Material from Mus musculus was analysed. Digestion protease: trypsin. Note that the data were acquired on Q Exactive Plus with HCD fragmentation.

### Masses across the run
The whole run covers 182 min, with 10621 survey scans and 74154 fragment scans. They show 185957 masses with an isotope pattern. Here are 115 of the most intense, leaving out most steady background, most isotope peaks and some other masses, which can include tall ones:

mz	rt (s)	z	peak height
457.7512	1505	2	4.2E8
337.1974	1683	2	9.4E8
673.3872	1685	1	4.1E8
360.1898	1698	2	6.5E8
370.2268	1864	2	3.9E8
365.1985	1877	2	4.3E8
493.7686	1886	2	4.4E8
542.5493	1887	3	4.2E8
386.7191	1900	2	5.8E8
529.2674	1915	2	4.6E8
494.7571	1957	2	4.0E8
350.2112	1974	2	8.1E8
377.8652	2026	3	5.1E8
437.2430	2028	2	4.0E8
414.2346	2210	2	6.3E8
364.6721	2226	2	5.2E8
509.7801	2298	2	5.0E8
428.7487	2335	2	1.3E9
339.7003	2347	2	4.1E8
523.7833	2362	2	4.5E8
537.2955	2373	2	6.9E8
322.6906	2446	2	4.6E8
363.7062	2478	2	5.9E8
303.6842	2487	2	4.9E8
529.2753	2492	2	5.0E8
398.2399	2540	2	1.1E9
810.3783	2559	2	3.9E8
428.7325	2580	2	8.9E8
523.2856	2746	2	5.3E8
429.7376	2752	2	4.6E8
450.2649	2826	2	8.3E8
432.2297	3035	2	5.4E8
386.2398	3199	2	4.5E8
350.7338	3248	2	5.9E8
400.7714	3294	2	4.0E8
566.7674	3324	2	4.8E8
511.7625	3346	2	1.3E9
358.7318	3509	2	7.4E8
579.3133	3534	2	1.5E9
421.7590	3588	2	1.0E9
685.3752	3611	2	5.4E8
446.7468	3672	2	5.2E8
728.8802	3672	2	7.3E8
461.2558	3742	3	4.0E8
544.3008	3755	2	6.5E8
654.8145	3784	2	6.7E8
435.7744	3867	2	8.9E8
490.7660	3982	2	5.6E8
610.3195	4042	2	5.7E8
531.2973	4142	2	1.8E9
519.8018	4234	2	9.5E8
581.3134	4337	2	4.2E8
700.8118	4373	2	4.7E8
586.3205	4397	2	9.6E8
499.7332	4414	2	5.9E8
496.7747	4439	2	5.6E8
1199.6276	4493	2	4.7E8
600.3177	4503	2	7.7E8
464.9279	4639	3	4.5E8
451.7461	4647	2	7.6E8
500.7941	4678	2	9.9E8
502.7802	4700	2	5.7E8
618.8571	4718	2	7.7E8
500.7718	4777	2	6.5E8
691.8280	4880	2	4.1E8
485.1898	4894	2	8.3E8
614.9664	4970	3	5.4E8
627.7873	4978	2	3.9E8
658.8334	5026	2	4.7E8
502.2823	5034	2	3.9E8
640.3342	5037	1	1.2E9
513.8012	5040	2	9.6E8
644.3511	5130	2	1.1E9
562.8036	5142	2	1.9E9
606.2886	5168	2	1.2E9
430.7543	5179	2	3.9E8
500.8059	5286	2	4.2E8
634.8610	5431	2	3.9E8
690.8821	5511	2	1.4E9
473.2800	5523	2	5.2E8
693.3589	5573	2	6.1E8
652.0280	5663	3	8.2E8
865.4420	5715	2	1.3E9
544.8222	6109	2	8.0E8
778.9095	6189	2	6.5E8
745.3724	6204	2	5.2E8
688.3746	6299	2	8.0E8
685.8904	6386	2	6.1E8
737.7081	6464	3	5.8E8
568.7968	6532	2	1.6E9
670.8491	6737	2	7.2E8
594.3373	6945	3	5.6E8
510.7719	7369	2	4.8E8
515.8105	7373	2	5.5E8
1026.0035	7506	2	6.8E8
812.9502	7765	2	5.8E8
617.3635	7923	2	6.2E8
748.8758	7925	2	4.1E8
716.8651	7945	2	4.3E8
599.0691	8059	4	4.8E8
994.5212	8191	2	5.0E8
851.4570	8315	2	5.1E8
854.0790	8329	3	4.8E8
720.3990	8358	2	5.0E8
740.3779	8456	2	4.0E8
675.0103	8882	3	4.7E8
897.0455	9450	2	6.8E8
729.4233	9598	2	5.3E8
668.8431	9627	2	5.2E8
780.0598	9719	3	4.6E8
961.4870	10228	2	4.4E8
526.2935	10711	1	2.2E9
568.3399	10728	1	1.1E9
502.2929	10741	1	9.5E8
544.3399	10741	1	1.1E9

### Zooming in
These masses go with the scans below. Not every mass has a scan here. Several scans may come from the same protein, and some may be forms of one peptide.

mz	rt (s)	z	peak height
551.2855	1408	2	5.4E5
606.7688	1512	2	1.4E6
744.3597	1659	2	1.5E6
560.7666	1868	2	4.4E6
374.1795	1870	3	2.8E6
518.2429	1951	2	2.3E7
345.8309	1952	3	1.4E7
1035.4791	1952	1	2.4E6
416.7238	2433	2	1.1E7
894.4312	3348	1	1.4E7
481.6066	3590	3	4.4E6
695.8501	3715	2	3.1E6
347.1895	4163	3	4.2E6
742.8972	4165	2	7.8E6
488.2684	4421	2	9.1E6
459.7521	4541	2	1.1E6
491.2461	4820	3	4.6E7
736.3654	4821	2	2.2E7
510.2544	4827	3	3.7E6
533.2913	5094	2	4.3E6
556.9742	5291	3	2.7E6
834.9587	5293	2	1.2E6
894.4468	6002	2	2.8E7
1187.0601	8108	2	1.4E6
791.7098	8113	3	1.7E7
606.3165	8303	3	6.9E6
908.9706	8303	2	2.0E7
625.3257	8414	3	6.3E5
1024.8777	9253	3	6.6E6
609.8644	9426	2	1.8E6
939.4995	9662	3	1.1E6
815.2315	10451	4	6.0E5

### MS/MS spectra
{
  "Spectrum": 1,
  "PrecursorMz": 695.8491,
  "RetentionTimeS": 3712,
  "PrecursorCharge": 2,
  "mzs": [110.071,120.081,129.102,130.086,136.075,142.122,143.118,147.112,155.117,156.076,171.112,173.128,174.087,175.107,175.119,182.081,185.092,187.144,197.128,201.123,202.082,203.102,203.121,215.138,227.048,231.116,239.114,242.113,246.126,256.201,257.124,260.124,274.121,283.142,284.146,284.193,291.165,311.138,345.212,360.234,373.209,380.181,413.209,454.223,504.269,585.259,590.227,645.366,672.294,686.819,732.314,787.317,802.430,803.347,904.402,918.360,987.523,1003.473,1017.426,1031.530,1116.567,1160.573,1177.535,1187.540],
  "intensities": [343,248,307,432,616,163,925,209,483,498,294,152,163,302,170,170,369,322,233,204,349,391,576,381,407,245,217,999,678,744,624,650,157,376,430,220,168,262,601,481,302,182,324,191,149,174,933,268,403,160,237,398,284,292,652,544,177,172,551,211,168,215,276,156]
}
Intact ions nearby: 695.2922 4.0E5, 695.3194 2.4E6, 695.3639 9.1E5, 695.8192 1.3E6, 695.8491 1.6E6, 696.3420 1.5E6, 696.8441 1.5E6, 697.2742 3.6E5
Peak identities: [(147.112, "y1"), (504.269, "y4"), (802.430, "y7"), (1031.530, "y9"), (1160.573, "y10"), (231.116, "b2"), (129.102, "y1-H2O"), (130.086, "y1-NH3"), (203.121, "a2")]
Candidates, best first:
  VMETQAQVDELK (0.90)
Source protein: Vesicle-associated membrane protein 7 (Vamp7, P70280)
Probable second peptide in the scan: LTSSVTAYDYSGK, charge 2, m/z 696.34; its peaks: b2 215.138, y3 291.165, y6 732.314, y8 904.402, y9 1003.473, y11 1177.535

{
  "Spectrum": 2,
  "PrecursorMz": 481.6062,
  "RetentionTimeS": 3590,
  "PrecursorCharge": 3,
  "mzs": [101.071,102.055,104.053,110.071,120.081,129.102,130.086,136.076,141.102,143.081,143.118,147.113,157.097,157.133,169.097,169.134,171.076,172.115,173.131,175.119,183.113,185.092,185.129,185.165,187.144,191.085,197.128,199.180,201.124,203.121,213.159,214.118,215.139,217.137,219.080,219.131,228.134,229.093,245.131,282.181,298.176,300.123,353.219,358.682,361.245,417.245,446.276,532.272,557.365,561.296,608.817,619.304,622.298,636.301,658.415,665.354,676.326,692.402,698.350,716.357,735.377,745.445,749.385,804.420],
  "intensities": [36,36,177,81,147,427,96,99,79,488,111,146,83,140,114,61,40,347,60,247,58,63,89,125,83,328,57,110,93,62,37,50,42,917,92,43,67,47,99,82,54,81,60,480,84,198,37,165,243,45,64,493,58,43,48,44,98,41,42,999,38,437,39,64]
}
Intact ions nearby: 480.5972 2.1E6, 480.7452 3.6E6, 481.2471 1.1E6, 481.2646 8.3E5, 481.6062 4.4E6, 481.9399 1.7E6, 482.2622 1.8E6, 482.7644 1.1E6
Peak identities: [(175.119, "y1"), (446.276, "y4"), (561.296, "y5"), (676.326, "y6"), (804.420, "y7"), (608.817, "y11++"), (665.354, "y12++"), (199.180, "a2")]
Candidates, best first:
  LINNAIKN(deam)DLASR (0.75)
Source protein: AP-2 complex subunit alpha-1 (Ap2a1, P17426) (or a close relative), if the peptide is right

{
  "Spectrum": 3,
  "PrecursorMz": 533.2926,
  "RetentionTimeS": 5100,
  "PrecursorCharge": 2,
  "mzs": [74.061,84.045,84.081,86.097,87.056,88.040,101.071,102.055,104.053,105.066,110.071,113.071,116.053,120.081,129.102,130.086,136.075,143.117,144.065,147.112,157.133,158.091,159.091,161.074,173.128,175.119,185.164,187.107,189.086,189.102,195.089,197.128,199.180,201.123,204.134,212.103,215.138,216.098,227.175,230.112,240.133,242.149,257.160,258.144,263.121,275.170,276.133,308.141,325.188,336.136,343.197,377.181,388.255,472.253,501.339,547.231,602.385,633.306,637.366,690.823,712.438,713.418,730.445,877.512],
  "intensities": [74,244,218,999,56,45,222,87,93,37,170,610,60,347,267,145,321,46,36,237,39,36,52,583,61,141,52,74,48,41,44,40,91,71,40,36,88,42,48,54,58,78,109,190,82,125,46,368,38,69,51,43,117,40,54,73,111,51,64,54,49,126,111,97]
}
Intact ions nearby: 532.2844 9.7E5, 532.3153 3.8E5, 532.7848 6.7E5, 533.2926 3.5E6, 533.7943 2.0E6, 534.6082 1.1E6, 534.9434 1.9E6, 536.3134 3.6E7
Peak identities: no ion series assigned
Candidates, best first: unidentified

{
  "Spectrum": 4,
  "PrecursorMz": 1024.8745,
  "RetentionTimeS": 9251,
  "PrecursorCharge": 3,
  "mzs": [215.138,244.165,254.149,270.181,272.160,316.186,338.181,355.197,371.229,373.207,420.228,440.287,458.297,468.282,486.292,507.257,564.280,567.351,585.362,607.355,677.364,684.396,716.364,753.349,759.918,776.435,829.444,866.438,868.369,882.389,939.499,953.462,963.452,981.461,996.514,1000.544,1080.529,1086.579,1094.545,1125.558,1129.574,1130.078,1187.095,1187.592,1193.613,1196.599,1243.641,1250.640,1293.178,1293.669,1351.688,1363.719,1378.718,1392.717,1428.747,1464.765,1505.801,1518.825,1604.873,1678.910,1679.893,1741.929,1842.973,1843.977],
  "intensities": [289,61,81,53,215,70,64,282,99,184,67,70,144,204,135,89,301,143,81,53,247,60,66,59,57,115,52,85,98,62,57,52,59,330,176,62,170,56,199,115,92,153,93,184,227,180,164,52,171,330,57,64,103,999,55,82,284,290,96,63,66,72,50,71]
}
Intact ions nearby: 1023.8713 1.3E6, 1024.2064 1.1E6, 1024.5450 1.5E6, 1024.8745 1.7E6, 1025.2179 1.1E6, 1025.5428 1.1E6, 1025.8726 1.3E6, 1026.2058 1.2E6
Peak identities: no ion series assigned
Candidates, best first: none found

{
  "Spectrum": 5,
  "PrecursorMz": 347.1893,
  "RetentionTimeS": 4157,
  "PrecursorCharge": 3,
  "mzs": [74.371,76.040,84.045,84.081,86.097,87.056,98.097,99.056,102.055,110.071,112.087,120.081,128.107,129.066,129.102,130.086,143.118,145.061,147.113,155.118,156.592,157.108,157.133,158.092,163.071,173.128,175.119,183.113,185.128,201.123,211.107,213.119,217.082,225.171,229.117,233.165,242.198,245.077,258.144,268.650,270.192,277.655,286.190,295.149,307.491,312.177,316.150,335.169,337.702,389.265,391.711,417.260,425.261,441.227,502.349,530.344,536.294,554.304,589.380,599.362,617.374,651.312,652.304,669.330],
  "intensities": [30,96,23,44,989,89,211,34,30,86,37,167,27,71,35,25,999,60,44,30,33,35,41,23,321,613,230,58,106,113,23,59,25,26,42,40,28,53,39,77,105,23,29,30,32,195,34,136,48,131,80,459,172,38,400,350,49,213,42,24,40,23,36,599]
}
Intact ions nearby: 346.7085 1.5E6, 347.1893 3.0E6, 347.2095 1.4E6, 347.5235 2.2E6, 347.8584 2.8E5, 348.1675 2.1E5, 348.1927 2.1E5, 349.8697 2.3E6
Peak identities: [(175.119, "y1"), (312.177, "y2"), (156.592, "y2++"), (425.261, "y3"), (554.304, "y4"), (277.655, "y4++"), (669.330, "y5"), (335.169, "y5++"), (391.711, "y6++"), (258.144, "b2"), (157.108, "y1-H2O"), (158.092, "y1-NH3"), (295.149, "y2-NH3"), (536.294, "y4-H2O"), (268.650, "y4-H2O++"), (652.304, "y5-NH3"), (143.118, "a1"), (173.128, "int SL-CO"), (183.113, "int SL-H2O"), (201.123, "int SL"), (217.082, "int DE-CO"), (229.117, "int LD"), (245.077, "int DE"), (316.150, "int SLD"), (84.045, "immonium E-H2O"), (86.097, "immonium L/I"), (102.055, "immonium E"), (110.071, "immonium H"), (112.087, "immonium R-NH3")]
Candidates, best first:
  (cam)-LSLDELHR (0.65)
Source protein: Sodium/potassium-transporting ATPase subunit alpha-1 (Atp1a1, Q8VDN2), if the peptide is right

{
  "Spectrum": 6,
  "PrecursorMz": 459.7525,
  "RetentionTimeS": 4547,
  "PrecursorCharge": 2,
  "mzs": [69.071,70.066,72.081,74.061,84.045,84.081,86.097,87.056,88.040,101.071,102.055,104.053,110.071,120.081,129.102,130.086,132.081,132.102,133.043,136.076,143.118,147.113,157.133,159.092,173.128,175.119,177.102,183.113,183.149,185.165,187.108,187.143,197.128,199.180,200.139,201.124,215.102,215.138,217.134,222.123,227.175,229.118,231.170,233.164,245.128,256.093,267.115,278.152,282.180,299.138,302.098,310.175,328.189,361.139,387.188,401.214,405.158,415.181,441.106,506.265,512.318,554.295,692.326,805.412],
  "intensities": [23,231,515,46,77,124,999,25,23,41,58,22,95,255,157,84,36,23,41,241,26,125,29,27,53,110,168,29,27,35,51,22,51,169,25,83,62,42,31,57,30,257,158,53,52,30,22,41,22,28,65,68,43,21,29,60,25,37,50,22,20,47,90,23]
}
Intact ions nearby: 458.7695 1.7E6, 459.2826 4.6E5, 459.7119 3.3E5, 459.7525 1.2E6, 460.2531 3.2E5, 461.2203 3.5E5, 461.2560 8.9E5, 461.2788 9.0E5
Peak identities: [(147.113, "y1"), (278.152, "y2"), (506.265, "y4"), (692.326, "y6"), (805.412, "y7"), (227.175, "b2"), (129.102, "y1-H2O"), (130.086, "y1-NH3"), (199.180, "a2"), (302.098, "int ADD"), (415.181, "int IADD"), (84.081, "immonium K-NH3"), (86.097, "immonium L/I"), (88.040, "immonium D"), (104.053, "immonium M")]
Candidates, best first:
  IIADDLMK (0.98)
Source protein: Adenylate cyclase type 9 (Adcy9, P51830)

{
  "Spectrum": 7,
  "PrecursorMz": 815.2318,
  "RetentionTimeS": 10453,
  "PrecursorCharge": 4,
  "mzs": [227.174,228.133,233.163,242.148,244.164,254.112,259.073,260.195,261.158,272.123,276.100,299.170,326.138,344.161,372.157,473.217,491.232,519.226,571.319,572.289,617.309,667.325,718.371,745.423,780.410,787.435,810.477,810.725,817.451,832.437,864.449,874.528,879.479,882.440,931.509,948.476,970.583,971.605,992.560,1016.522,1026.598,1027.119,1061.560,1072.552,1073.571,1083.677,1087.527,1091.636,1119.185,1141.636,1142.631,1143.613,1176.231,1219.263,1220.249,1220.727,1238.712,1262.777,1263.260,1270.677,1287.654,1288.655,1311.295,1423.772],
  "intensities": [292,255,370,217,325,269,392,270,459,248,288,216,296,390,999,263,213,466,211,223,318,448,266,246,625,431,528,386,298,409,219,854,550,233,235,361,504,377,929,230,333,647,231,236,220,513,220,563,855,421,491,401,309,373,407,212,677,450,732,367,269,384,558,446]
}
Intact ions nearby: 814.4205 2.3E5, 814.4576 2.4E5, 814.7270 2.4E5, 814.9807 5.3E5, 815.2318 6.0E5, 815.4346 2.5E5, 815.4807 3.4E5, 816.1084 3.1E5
Peak identities: [(260.195, "y2"), (244.164, "y4++"), (970.583, "y16++"), (1027.119, "y17++"), (1083.677, "y18++"), (1119.185, "y19++"), (1219.263, "y21++"), (1262.777, "y22++"), (1311.295, "y23++"), (874.528, "y23+++"), (276.100, "b2"), (259.073, "b2-NH3"), (372.157, "b3-NH3"), (519.226, "b4-NH3"), (571.319, "b5-CH4SO"), (617.309, "b5-H2O"), (1072.552, "b10-H2O"), (810.477, "precursor-NH3++++"), (254.112, "int PSS-H2O"), (272.123, "int PSS"), (810.725, "precursor-NH3++++ isotope")]
Candidates, best first:
  QM(ox)IFVPSSIALLTVLERIVPERFLQVLK isolated at M+2 (0.90)
Source protein: Estradiol 17-beta-dehydrogenase 11 (Hsd17b11, Q9EQ06)

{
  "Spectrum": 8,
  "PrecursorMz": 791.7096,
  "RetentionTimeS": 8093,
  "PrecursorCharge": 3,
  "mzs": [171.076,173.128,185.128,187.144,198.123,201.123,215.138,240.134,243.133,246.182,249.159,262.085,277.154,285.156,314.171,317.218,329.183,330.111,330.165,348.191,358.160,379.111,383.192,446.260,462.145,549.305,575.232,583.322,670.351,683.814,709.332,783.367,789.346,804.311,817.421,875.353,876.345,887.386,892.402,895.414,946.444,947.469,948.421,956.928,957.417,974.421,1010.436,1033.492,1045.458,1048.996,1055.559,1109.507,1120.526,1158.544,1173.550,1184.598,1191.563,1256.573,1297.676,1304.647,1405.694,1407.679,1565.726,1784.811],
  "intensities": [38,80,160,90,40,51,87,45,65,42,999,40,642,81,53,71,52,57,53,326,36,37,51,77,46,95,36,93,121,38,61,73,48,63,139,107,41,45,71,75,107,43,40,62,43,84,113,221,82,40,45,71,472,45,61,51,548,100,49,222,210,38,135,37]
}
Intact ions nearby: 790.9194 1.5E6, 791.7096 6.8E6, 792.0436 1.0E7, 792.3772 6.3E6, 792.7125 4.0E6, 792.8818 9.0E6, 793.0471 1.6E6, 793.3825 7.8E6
Peak identities: [(246.182, "y2"), (317.218, "y3"), (446.260, "y4"), (583.322, "y5"), (670.351, "y6"), (817.421, "y7"), (1033.492, "y9"), (1120.526, "y10"), (1191.563, "y11"), (1304.647, "y12"), (1405.694, "y13"), (1565.726, "y14"), (783.367, "y14++"), (892.402, "y16++"), (956.928, "y17++"), (277.154, "b2"), (348.191, "b3"), (1173.550, "y11-H2O"), (249.159, "a2"), (185.128, "int LA"), (187.144, "int TL-CO"), (215.138, "int TL"), (243.133, "int LE"), (262.085, "int C(cam)T"), (314.171, "int ALE"), (330.165, "int LES"), (379.111, "int SMC(cam)")]
Candidates, best first:
  YLALESMC(cam)TLASSEFSHEAVK (0.99)
Source protein: AP-2 complex subunit alpha-1 (Ap2a1, P17426) (or a close relative)

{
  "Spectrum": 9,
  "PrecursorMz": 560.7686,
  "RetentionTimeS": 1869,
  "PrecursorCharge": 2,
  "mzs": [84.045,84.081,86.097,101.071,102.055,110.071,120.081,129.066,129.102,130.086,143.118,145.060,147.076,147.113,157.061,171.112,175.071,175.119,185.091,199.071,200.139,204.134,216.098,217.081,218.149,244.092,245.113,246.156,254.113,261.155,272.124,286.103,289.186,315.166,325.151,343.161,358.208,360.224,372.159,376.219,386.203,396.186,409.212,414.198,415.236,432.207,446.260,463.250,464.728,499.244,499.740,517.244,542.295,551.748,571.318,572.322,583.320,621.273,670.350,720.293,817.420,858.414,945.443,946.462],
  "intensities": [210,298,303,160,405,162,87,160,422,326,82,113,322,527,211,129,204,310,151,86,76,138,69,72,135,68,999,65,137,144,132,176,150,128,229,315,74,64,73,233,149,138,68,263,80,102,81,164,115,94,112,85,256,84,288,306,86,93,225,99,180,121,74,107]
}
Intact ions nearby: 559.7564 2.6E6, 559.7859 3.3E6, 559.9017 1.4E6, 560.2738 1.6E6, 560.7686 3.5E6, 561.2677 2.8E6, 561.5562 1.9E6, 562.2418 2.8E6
Against scan 8, this peptide measures about 1252.58 Da lighter. The peaks in common include scan 8's y4, y5, y6 and y7.
Peak identities: [(147.113, "y1"), (446.260, "y4"), (583.320, "y5"), (670.350, "y6"), (817.420, "y7"), (409.212, "y7++"), (946.462, "y8"), (175.071, "b2"), (129.102, "y1-H2O"), (130.086, "y1-NH3"), (464.728, "y8-H2O++"), (157.061, "b2-H2O"), (286.103, "b3-H2O"), (147.076, "a2"), (84.045, "immonium E-H2O"), (84.081, "immonium K-NH3"), (102.055, "immonium E"), (110.071, "immonium H"), (120.081, "immonium F")]
Candidates, best first:
  SSEFSHEAVK (0.98)
Source protein: AP-2 complex subunit alpha-1 (Ap2a1, P17426) (or a close relative)

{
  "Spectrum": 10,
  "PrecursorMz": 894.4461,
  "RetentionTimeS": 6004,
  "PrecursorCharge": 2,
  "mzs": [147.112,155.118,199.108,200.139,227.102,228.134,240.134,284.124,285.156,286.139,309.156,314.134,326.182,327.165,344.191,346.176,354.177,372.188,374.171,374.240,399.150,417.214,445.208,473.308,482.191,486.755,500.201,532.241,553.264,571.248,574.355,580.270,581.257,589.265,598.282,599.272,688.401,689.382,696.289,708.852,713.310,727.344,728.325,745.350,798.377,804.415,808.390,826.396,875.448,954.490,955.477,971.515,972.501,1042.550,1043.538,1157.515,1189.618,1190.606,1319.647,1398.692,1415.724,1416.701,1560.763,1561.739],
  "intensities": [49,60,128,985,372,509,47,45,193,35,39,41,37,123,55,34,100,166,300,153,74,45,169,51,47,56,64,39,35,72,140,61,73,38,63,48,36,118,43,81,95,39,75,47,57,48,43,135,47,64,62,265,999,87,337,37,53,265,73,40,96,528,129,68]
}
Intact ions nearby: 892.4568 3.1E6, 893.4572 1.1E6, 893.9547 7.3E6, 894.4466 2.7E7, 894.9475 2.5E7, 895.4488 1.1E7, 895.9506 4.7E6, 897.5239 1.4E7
Peak identities: no ion series assigned
Candidates, best first: no reliable match

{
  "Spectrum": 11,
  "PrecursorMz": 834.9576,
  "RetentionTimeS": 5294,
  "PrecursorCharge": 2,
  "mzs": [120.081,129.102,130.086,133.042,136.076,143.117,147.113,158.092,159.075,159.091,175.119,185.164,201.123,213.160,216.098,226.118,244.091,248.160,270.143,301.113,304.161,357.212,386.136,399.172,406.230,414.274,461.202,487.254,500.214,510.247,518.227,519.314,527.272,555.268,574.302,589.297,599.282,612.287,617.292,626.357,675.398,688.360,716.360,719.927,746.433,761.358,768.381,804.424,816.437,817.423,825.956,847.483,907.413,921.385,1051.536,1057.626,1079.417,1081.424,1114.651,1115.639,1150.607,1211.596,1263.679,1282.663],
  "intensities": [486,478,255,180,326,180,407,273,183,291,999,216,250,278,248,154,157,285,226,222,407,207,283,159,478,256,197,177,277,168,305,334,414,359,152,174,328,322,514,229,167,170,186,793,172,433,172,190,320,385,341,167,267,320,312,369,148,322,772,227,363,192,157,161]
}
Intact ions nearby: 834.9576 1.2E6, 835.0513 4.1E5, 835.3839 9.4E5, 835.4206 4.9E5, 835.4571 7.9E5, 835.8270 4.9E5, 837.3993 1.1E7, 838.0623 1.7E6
Peak identities: [(147.113, "y1"), (248.160, "y2"), (406.230, "y4"), (519.314, "y5"), (675.398, "y7"), (746.433, "y8"), (847.483, "y9"), (1057.626, "y11"), (1114.651, "y12"), (626.357, "y13++"), (304.161, "b3"), (555.268, "b5"), (612.287, "b6"), (1051.536, "b11"), (1150.607, "b12"), (1263.679, "b13"), (130.086, "y1-NH3"), (804.424, "b8-H2O"), (129.102, "a2"), (527.272, "a5"), (825.956, "precursor-H2O++"), (120.081, "immonium F")]
Candidates, best first:
  VGFNHGPLTAGVIGTTK (0.99)
Source protein: Adenylate cyclase type 9 (Adcy9, P51830)

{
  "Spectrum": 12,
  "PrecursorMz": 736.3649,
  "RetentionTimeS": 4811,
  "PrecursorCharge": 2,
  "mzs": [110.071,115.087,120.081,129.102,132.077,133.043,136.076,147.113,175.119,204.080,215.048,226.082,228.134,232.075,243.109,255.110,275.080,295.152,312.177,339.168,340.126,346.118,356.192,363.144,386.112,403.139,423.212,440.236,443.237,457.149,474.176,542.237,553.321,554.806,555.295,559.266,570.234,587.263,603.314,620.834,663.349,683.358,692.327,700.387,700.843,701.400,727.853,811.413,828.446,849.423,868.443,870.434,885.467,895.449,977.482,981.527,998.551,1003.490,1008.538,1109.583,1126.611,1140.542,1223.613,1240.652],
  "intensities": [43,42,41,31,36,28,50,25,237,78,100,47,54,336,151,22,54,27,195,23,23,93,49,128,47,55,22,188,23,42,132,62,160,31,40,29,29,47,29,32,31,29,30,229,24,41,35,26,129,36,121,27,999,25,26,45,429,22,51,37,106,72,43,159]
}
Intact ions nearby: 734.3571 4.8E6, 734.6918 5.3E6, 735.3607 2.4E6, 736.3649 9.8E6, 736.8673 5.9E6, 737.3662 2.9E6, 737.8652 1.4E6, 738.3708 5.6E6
Peak identities: [(175.119, "y1"), (312.177, "y2"), (440.236, "y3"), (553.321, "y4"), (700.387, "y5"), (828.446, "y6"), (885.467, "y7"), (443.237, "y7++"), (998.551, "y8"), (1126.611, "y9"), (1240.652, "y10"), (620.834, "y10++"), (700.843, "y11++"), (232.075, "b2"), (346.118, "b3"), (474.176, "b4"), (587.263, "b5"), (295.152, "y2-NH3"), (423.212, "y3-NH3"), (683.358, "y5-NH3"), (811.413, "y6-NH3"), (868.443, "y7-NH3"), (981.527, "y8-NH3"), (1109.583, "y9-NH3"), (555.295, "y9-NH3++"), (692.327, "y11-NH3++"), (457.149, "b4-NH3"), (570.234, "b5-NH3"), (204.080, "a2"), (559.266, "a5"), (727.853, "precursor-NH3++"), (243.109, "int NQ"), (275.080, "int C(cam)N"), (356.192, "int NQL"), (403.139, "int C(cam)NQ"), (110.071, "immonium H"), (120.081, "immonium F"), (133.043, "immonium C(cam)")]
Candidates, best first:
  AC(cam)NQLGQFLQHR (0.99)
Source protein: AP-2 complex subunit alpha-1 (Ap2a1, P17426) (or a close relative)

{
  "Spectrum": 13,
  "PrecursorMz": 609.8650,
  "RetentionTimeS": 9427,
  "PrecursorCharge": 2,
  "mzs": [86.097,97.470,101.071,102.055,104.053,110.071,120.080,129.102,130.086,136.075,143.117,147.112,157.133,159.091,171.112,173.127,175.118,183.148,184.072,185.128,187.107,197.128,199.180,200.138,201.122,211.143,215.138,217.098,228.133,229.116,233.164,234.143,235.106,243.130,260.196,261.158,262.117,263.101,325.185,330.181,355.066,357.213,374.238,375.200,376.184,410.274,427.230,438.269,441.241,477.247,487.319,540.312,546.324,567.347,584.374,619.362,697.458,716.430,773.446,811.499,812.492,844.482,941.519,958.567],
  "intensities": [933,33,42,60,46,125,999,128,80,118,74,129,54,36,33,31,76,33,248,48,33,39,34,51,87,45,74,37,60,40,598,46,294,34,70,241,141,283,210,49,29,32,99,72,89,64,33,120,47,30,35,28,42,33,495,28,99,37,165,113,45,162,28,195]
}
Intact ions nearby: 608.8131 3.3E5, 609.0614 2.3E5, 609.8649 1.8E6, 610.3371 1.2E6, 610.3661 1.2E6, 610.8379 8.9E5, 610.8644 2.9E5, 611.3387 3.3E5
Peak identities: [(147.112, "y1"), (260.196, "y2"), (374.238, "y3"), (487.319, "y4"), (584.374, "y5"), (697.458, "y6"), (811.499, "y7"), (958.567, "y8"), (261.158, "b2"), (129.102, "y1-H2O"), (130.086, "y1-NH3"), (357.213, "y3-NH3"), (567.347, "y5-NH3"), (941.519, "b8-H2O"), (233.164, "a2"), (183.148, "int LP-CO"), (200.138, "int NL-CO"), (211.143, "int LP"), (228.133, "int NL"), (262.117, "int FN"), (325.185, "int NLP"), (375.200, "int LFN"), (438.269, "int NLPL"), (86.097, "immonium L/I"), (120.080, "immonium F")]
Candidates, best first:
  FLFNLPLNIK (0.99)
Source protein: Exocyst complex component 2 (Exoc2, Q9D4H1)

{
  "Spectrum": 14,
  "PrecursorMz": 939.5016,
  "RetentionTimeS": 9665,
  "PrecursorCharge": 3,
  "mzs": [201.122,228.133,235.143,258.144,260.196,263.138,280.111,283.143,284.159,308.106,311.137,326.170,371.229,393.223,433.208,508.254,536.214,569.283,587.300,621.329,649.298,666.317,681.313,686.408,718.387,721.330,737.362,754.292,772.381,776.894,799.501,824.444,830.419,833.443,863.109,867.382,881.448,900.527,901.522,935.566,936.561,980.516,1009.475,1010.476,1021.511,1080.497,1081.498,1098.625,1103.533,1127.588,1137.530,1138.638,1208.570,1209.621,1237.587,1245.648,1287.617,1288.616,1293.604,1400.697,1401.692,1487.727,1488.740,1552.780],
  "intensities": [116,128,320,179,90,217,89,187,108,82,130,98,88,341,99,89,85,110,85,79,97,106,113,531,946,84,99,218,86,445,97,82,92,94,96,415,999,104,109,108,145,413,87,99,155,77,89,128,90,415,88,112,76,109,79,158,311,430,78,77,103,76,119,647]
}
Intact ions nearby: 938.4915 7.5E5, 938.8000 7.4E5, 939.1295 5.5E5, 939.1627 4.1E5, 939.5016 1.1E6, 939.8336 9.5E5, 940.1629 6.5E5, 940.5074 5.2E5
Peak identities: [(260.196, "y2"), (686.408, "y6"), (799.501, "y7"), (936.561, "y8"), (1552.780, "y13"), (776.894, "y13++"), (833.443, "y14++"), (263.138, "b2"), (824.444, "y14-H2O++"), (433.208, "b4-H2O"), (235.143, "a2"), (258.144, "int LSG"), (371.229, "int LSGL")]
Candidates, best first:
  YVTSLSELSGLIPMDC(cam)IHIPESIIK isolated at M+1 (0.90)
Source protein: Protein prune homolog 2 (Prune2, Q52KR3)

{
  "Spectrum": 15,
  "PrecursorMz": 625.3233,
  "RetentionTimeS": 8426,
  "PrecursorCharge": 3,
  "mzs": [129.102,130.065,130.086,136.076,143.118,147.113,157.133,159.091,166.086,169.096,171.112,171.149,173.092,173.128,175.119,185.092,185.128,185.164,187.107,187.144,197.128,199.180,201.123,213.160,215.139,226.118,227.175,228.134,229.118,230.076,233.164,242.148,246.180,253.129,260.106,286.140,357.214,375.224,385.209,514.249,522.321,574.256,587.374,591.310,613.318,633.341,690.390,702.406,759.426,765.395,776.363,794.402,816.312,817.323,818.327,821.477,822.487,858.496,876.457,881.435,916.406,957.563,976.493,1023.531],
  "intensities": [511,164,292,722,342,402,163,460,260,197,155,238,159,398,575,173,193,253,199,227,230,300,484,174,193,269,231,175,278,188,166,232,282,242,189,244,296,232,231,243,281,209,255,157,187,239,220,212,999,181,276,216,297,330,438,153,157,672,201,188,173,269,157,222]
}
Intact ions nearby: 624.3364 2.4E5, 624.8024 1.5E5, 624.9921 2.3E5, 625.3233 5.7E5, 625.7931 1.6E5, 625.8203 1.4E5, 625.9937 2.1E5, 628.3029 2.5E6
Peak identities: [(147.113, "y1"), (246.180, "y2"), (375.224, "y3"), (587.374, "y5"), (702.406, "y6"), (759.426, "y7"), (858.496, "y8"), (957.563, "y9"), (574.256, "b5"), (818.327, "b7"), (129.102, "y1-H2O"), (130.086, "y1-NH3"), (357.214, "y3-H2O"), (286.140, "int GDL"), (385.209, "int VGDL")]
Candidates, best first:
  (cam)-MSINAEDVVVGDLVEVK (0.60)
Source protein: Sodium/potassium-transporting ATPase subunit alpha-1 (Atp1a1, Q8VDN2), if the peptide is right

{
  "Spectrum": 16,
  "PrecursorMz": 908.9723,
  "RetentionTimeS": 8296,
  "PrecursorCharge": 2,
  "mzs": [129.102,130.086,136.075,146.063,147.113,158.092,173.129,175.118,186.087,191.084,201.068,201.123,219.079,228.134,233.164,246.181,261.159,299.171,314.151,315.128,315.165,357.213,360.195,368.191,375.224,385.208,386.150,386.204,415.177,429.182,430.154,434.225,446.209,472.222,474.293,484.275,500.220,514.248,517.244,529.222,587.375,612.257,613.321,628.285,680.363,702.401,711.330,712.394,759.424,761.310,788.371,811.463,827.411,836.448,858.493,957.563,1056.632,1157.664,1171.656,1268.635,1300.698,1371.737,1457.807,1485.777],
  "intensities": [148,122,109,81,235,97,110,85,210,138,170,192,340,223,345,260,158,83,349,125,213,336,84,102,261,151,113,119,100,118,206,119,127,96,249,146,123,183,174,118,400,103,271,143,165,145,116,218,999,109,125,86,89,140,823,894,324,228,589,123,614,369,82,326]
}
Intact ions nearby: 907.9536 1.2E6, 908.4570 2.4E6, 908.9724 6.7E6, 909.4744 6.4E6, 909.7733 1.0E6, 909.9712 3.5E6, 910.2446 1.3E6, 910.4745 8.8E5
Peak identities: [(147.113, "y1"), (246.181, "y2"), (375.224, "y3"), (474.293, "y4"), (587.375, "y5"), (702.401, "y6"), (759.424, "y7"), (858.493, "y8"), (957.563, "y9"), (1056.632, "y10"), (1171.656, "y11"), (1300.698, "y12"), (1371.737, "y13"), (1485.777, "y14"), (219.079, "b2"), (446.209, "b4"), (517.244, "b5"), (761.310, "b7"), (129.102, "y1-H2O"), (130.086, "y1-NH3"), (357.213, "y3-H2O"), (201.068, "b2-H2O"), (314.151, "b3-H2O"), (429.182, "b4-NH3"), (500.220, "b5-NH3"), (191.084, "a2"), (158.092, "int NA-CO"), (173.129, "int SI-CO"), (186.087, "int NA"), (201.123, "int SI"), (228.134, "int IN"), (299.171, "int INA"), (315.128, "int NAE"), (315.165, "int SIN"), (385.208, "int VGDL"), (386.204, "int SINA"), (430.154, "int NAED")]
Candidates, best first:
  MSINAEDVVVGDLVEVK (0.99)
Source protein: Sodium/potassium-transporting ATPase subunit alpha-1 (Atp1a1, Q8VDN2)

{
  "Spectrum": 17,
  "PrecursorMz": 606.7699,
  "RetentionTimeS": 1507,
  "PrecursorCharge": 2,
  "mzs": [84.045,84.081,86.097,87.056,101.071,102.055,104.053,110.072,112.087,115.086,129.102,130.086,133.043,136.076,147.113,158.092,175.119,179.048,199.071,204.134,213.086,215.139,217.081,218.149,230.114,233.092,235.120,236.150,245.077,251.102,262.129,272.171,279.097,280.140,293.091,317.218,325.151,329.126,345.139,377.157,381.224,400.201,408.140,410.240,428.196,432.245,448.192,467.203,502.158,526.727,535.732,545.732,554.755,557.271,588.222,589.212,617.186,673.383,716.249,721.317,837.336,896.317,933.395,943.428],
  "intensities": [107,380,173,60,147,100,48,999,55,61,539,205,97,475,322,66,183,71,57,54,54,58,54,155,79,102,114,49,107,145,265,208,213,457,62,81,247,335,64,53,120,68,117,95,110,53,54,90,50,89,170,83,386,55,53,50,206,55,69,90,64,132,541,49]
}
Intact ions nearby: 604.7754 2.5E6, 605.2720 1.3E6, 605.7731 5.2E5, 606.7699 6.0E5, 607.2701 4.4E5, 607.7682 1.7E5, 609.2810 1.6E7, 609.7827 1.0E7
Peak identities: [(147.113, "y1"), (218.149, "y2"), (317.218, "y3"), (432.245, "y4"), (721.317, "y6"), (933.395, "y8"), (467.203, "y8++"), (535.732, "y9++"), (280.140, "b3"), (896.317, "b8"), (129.102, "y1-H2O"), (130.086, "y1-NH3"), (526.727, "y9-H2O++"), (262.129, "b3-H2O"), (115.086, "a2"), (502.158, "int PDC(cam)E"), (617.186, "int PDC(cam)ED"), (84.045, "immonium E-H2O"), (84.081, "immonium K-NH3"), (102.055, "immonium E"), (110.072, "immonium H"), (133.043, "immonium C(cam)")]
Candidates, best first:
  AAHPDC(cam)EDVAK (0.99)
Source protein: Armadillo repeat-containing protein 6 (Armc6, Q8BNU0)

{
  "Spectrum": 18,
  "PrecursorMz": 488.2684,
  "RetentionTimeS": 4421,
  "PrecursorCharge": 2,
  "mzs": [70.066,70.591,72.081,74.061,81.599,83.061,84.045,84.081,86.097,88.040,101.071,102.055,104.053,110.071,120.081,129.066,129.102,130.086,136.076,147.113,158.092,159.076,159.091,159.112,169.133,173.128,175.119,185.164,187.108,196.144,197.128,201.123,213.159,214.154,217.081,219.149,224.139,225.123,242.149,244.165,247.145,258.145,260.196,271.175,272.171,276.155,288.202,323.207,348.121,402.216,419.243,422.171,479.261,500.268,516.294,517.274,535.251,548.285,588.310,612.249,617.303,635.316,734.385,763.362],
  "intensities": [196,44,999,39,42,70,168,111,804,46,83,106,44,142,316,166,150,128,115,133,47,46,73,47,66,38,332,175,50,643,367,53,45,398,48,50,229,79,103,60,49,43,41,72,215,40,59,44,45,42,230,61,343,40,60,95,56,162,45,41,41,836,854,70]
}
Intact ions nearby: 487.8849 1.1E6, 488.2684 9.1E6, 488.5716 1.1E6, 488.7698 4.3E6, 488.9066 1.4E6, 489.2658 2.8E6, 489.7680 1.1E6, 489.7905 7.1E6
Peak identities: [(175.119, "y1"), (288.202, "y2"), (419.243, "y3"), (548.285, "y4"), (635.316, "y5"), (734.385, "y6"), (242.149, "b2"), (158.092, "y1-NH3"), (271.175, "y2-NH3"), (402.216, "y3-NH3"), (617.303, "y5-H2O"), (224.139, "b2-H2O"), (225.123, "b2-NH3"), (323.207, "b3-H2O"), (101.071, "a1"), (214.154, "a2"), (479.261, "precursor-H2O++"), (159.112, "int VS-CO"), (185.164, "int IV-CO"), (187.108, "int VS"), (213.159, "int IV"), (217.081, "int SE"), (348.121, "int SEM"), (72.081, "immonium V"), (84.045, "immonium E-H2O"), (86.097, "immonium L/I"), (102.055, "immonium E"), (104.053, "immonium M")]
Candidates, best first:
  QIVSEMLR (0.99)
Source protein: AP-2 complex subunit alpha-1 (Ap2a1, P17426)

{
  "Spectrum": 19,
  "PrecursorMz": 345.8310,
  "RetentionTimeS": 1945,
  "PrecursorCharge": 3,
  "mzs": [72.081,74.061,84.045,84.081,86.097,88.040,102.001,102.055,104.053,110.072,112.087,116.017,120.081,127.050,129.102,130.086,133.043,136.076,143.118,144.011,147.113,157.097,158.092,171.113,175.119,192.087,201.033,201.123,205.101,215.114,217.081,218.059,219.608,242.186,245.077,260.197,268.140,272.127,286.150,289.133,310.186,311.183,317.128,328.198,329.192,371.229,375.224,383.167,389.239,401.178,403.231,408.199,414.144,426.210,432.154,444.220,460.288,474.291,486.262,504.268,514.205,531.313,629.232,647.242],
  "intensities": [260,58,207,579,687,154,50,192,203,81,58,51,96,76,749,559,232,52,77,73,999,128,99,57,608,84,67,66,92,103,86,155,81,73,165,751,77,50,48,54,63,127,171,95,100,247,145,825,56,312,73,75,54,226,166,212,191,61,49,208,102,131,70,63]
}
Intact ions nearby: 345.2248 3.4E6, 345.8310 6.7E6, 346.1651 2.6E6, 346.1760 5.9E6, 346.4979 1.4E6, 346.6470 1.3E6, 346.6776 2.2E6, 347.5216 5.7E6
Peak identities: [(147.113, "y1"), (74.061, "y1++"), (260.197, "y2"), (389.239, "y3"), (504.268, "y4"), (286.150, "b2"), (401.178, "b3"), (647.242, "b5"), (129.102, "y1-H2O"), (130.086, "y1-NH3"), (242.186, "y2-H2O"), (371.229, "y3-H2O"), (486.262, "y4-H2O"), (268.140, "b2-H2O"), (383.167, "b3-H2O"), (192.087, "b3-H2O++"), (514.205, "b4-H2O"), (629.232, "b5-H2O"), (102.055, "a1"), (217.081, "int DE-CO"), (245.077, "int DE"), (84.045, "immonium E-H2O"), (84.081, "immonium K-NH3"), (86.097, "immonium L/I"), (88.040, "immonium D"), (104.053, "immonium M"), (112.087, "immonium R-NH3")]
Candidates, best first:
  ERDMDELK (0.99)
Source protein: Sodium/potassium-transporting ATPase subunit alpha-1 (Atp1a1, Q8VDN2)

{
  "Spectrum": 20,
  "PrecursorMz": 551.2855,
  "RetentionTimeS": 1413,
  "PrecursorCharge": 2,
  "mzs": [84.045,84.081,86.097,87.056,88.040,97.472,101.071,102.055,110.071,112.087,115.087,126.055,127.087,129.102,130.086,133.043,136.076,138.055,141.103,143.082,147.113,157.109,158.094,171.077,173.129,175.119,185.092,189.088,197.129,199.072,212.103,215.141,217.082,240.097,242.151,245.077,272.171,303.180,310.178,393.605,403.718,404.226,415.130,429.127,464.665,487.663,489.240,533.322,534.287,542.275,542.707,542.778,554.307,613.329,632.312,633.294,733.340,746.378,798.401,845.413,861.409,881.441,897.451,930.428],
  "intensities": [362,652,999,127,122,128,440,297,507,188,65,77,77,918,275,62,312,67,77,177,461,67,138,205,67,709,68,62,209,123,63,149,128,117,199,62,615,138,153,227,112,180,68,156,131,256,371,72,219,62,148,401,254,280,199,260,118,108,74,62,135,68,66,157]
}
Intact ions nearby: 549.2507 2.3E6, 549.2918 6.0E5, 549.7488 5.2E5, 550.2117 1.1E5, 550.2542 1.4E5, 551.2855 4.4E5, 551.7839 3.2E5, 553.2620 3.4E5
Peak identities: [(175.119, "y1"), (489.240, "y4"), (613.329, "b5"), (798.401, "b7"), (157.109, "y1-H2O"), (158.094, "y1-NH3"), (542.275, "precursor-H2O++"), (542.778, "precursor-NH3++"), (84.045, "immonium E-H2O"), (86.097, "immonium L/I"), (101.071, "immonium Q"), (102.055, "immonium E"), (112.087, "immonium R-NH3")]
Candidates, best first:
  RIVEN(deam)GQER (0.35)
Source protein: DnaJ homolog subfamily B member 6 (Dnajb6, O54946) (or a close relative), if the peptide is right

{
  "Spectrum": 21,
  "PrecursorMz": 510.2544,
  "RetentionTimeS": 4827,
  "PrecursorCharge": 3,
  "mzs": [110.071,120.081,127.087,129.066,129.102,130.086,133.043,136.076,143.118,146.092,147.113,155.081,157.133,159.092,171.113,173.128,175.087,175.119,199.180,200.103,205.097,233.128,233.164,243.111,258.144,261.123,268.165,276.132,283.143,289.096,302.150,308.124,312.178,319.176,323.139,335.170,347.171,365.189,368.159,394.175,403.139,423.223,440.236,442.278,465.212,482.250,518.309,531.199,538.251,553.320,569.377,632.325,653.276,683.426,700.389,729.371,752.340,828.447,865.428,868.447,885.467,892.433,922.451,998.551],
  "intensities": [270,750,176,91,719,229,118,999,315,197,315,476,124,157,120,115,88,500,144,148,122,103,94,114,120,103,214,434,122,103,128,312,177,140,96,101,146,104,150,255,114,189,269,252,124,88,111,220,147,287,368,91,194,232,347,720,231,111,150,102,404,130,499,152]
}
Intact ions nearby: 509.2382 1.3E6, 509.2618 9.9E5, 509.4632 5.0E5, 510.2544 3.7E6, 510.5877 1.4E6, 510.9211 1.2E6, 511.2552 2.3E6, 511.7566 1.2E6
Relative to scan 12, the neutral mass is about 57.03 Da heavier. Recurring here: scan 12's y1, y2, y3, y4, y5, y6, y7 and y8. Shifted by that mass: that scan's b2 to 289.096, b3 to 403.139, b4 to 531.199.
Peak identities: [(175.119, "y1"), (312.178, "y2"), (440.236, "y3"), (553.320, "y4"), (700.389, "y5"), (828.447, "y6"), (885.467, "y7"), (998.551, "y8"), (129.066, "b1"), (289.096, "b2"), (403.139, "b3"), (531.199, "b4"), (868.447, "y7-NH3"), (110.071, "immonium H"), (120.081, "immonium F"), (133.043, "immonium C(cam)")]
Candidates, best first:
  (cam)-AC(cam)NQLGQFLQHR (0.90)
Source protein: AP-2 complex subunit alpha-1 (Ap2a1, P17426) (or a close relative)

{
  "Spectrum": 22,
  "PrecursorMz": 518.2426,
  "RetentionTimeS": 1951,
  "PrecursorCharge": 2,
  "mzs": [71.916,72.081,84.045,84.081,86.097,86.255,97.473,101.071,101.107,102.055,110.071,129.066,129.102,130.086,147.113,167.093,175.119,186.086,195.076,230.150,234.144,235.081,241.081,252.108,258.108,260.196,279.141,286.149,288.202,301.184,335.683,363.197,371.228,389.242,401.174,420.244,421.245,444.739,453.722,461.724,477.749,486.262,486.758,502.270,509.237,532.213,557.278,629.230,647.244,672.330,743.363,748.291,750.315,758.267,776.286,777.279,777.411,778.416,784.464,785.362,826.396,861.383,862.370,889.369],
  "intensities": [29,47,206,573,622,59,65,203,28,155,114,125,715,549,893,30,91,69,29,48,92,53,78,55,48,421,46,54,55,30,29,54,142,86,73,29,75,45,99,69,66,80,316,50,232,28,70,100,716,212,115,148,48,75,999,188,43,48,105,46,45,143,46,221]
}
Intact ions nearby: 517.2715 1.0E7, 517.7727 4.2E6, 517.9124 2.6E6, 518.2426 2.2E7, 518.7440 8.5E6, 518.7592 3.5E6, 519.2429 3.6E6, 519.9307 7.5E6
The same neutral mass as scan 19, in a different charge state and at about the same time. The peaks in common include scan 19's b2, b3, b5, y1, y2 and y3.
Peak identities: [(147.113, "y1"), (260.196, "y2"), (389.242, "y3"), (453.722, "y7++"), (286.149, "b2"), (401.174, "b3"), (532.213, "b4"), (647.244, "b5"), (776.286, "b6"), (889.369, "b7"), (129.102, "y1-H2O"), (130.086, "y1-NH3"), (371.228, "y3-H2O"), (486.262, "y4-H2O"), (629.230, "b5-H2O"), (758.267, "b6-H2O"), (102.055, "a1"), (748.291, "a6"), (509.237, "precursor-H2O++"), (84.045, "immonium E-H2O"), (84.081, "immonium K-NH3"), (86.097, "immonium L/I"), (101.107, "immonium K")]
Candidates, best first:
  ERDMDELK (0.99)
Source protein: Sodium/potassium-transporting ATPase subunit alpha-1 (Atp1a1, Q8VDN2)

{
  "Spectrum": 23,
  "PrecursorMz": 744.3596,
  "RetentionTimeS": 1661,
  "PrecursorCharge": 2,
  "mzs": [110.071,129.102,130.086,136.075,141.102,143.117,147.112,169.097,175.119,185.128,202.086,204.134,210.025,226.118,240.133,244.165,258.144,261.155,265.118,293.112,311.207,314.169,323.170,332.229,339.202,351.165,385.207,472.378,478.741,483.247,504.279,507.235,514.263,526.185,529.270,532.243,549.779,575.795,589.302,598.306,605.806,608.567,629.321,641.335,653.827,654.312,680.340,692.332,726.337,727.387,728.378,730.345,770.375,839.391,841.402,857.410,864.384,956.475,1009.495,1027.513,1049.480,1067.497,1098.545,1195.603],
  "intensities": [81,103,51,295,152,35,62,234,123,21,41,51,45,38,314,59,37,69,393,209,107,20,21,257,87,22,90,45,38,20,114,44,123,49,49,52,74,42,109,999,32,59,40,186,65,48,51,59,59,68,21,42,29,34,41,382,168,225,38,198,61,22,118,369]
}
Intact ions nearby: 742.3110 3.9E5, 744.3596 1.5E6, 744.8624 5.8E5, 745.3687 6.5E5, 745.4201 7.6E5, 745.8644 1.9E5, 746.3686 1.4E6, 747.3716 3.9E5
Peak identities: [(147.112, "y1"), (332.229, "y2"), (504.279, "y4"), (641.335, "y5"), (770.375, "y6"), (857.410, "y7"), (956.475, "y8"), (478.741, "y8++"), (1027.513, "y9"), (514.263, "y9++"), (1098.545, "y10"), (549.779, "y10++"), (1195.603, "y11"), (598.306, "y11++"), (293.112, "b2"), (532.243, "b5"), (129.102, "y1-H2O"), (130.086, "y1-NH3"), (839.391, "y7-H2O"), (1009.495, "y9-H2O"), (589.302, "y11-H2O++"), (653.827, "y12-H2O++"), (654.312, "y12-NH3++"), (265.118, "a2"), (141.102, "int PA-CO"), (169.097, "int PA"), (240.133, "int PAA"), (258.144, "int AVS"), (339.202, "int PAAV"), (110.071, "immonium H"), (136.075, "immonium Y")]
Candidates, best first:
  YEPAAVSEHGDK(cam)K (0.75)
Source protein: Sodium/potassium-transporting ATPase subunit alpha-1 (Atp1a1, Q8VDN2), if the peptide is right

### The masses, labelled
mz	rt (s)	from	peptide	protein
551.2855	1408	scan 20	RIVEN(deam)GQER (only a guess)	Dnajb6 (or a close relative), if the peptide is right
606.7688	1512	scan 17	AAHPDC(cam)EDVAK	Armc6
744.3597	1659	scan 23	YEPAAVSEHGDK(cam)K (uncertain)	Atp1a1, if the peptide is right
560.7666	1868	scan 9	SSEFSHEAVK	Ap2a1 (or a close relative)
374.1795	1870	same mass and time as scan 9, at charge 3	SSEFSHEAVK	Ap2a1 (or a close relative)
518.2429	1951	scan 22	ERDMDELK	Atp1a1
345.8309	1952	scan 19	ERDMDELK	Atp1a1
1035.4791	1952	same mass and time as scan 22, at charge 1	ERDMDELK	Atp1a1
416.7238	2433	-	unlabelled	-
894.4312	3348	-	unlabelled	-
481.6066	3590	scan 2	LINNAIKN(deam)DLASR (uncertain)	Ap2a1 (or a close relative), if the peptide is right
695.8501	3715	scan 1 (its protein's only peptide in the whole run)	VMETQAQVDELK	Vamp7 (rests on one peptide)
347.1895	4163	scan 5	(cam)-LSLDELHR (uncertain)	Atp1a1, if the peptide is right
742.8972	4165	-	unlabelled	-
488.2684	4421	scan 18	QIVSEMLR	Ap2a1
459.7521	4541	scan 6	IIADDLMK	Adcy9
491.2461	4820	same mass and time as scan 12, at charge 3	AC(cam)NQLGQFLQHR	Ap2a1 (or a close relative)
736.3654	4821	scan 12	AC(cam)NQLGQFLQHR	Ap2a1 (or a close relative)
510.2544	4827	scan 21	(cam)-AC(cam)NQLGQFLQHR	Ap2a1 (or a close relative)
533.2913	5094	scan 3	unlabelled	-
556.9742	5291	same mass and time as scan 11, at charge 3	VGFNHGPLTAGVIGTTK	Adcy9
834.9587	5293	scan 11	VGFNHGPLTAGVIGTTK	Adcy9
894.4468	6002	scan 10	unlabelled	-
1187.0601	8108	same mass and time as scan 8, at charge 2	YLALESMC(cam)TLASSEFSHEAVK	Ap2a1 (or a close relative)
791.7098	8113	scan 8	YLALESMC(cam)TLASSEFSHEAVK	Ap2a1 (or a close relative)
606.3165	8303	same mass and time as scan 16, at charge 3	MSINAEDVVVGDLVEVK	Atp1a1
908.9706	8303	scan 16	MSINAEDVVVGDLVEVK	Atp1a1
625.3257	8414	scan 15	(cam)-MSINAEDVVVGDLVEVK (uncertain)	Atp1a1, if the peptide is right
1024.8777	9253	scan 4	unlabelled	-
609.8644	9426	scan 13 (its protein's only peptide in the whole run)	FLFNLPLNIK	Exoc2 (rests on one peptide)
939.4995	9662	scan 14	YVTSLSELSGLIPMDC(cam)IHIPESIIK isolated at M+1	Prune2
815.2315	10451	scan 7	QM(ox)IFVPSSIALLTVLERIVPERFLQVLK isolated at M+2	Hsd17b11

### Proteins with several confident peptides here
- Scans 6 and 11: 2 peptides of Adenylate cyclase type 9 (Adcy9, P51830). These scans cover residues 341-348 and 1165-1181 of its 1353 residues.
- Scans 8, 9, 12, 18 and 21: 4 peptides of AP-2 complex subunit alpha-1 (Ap2a1, P17426). These scans cover residues 330-341, 347-367 and 404-411 of its 977 residues. 3 of the peptides could also come from a close relative. Scan 2 may belong here too.
- Scans 16, 19 and 22: 2 peptides of Sodium/potassium-transporting ATPase subunit alpha-1 (Atp1a1, Q8VDN2). These scans cover residues 29-36 and 178-194 of its 1023 residues. Scans 5, 15 and 23 may belong here too.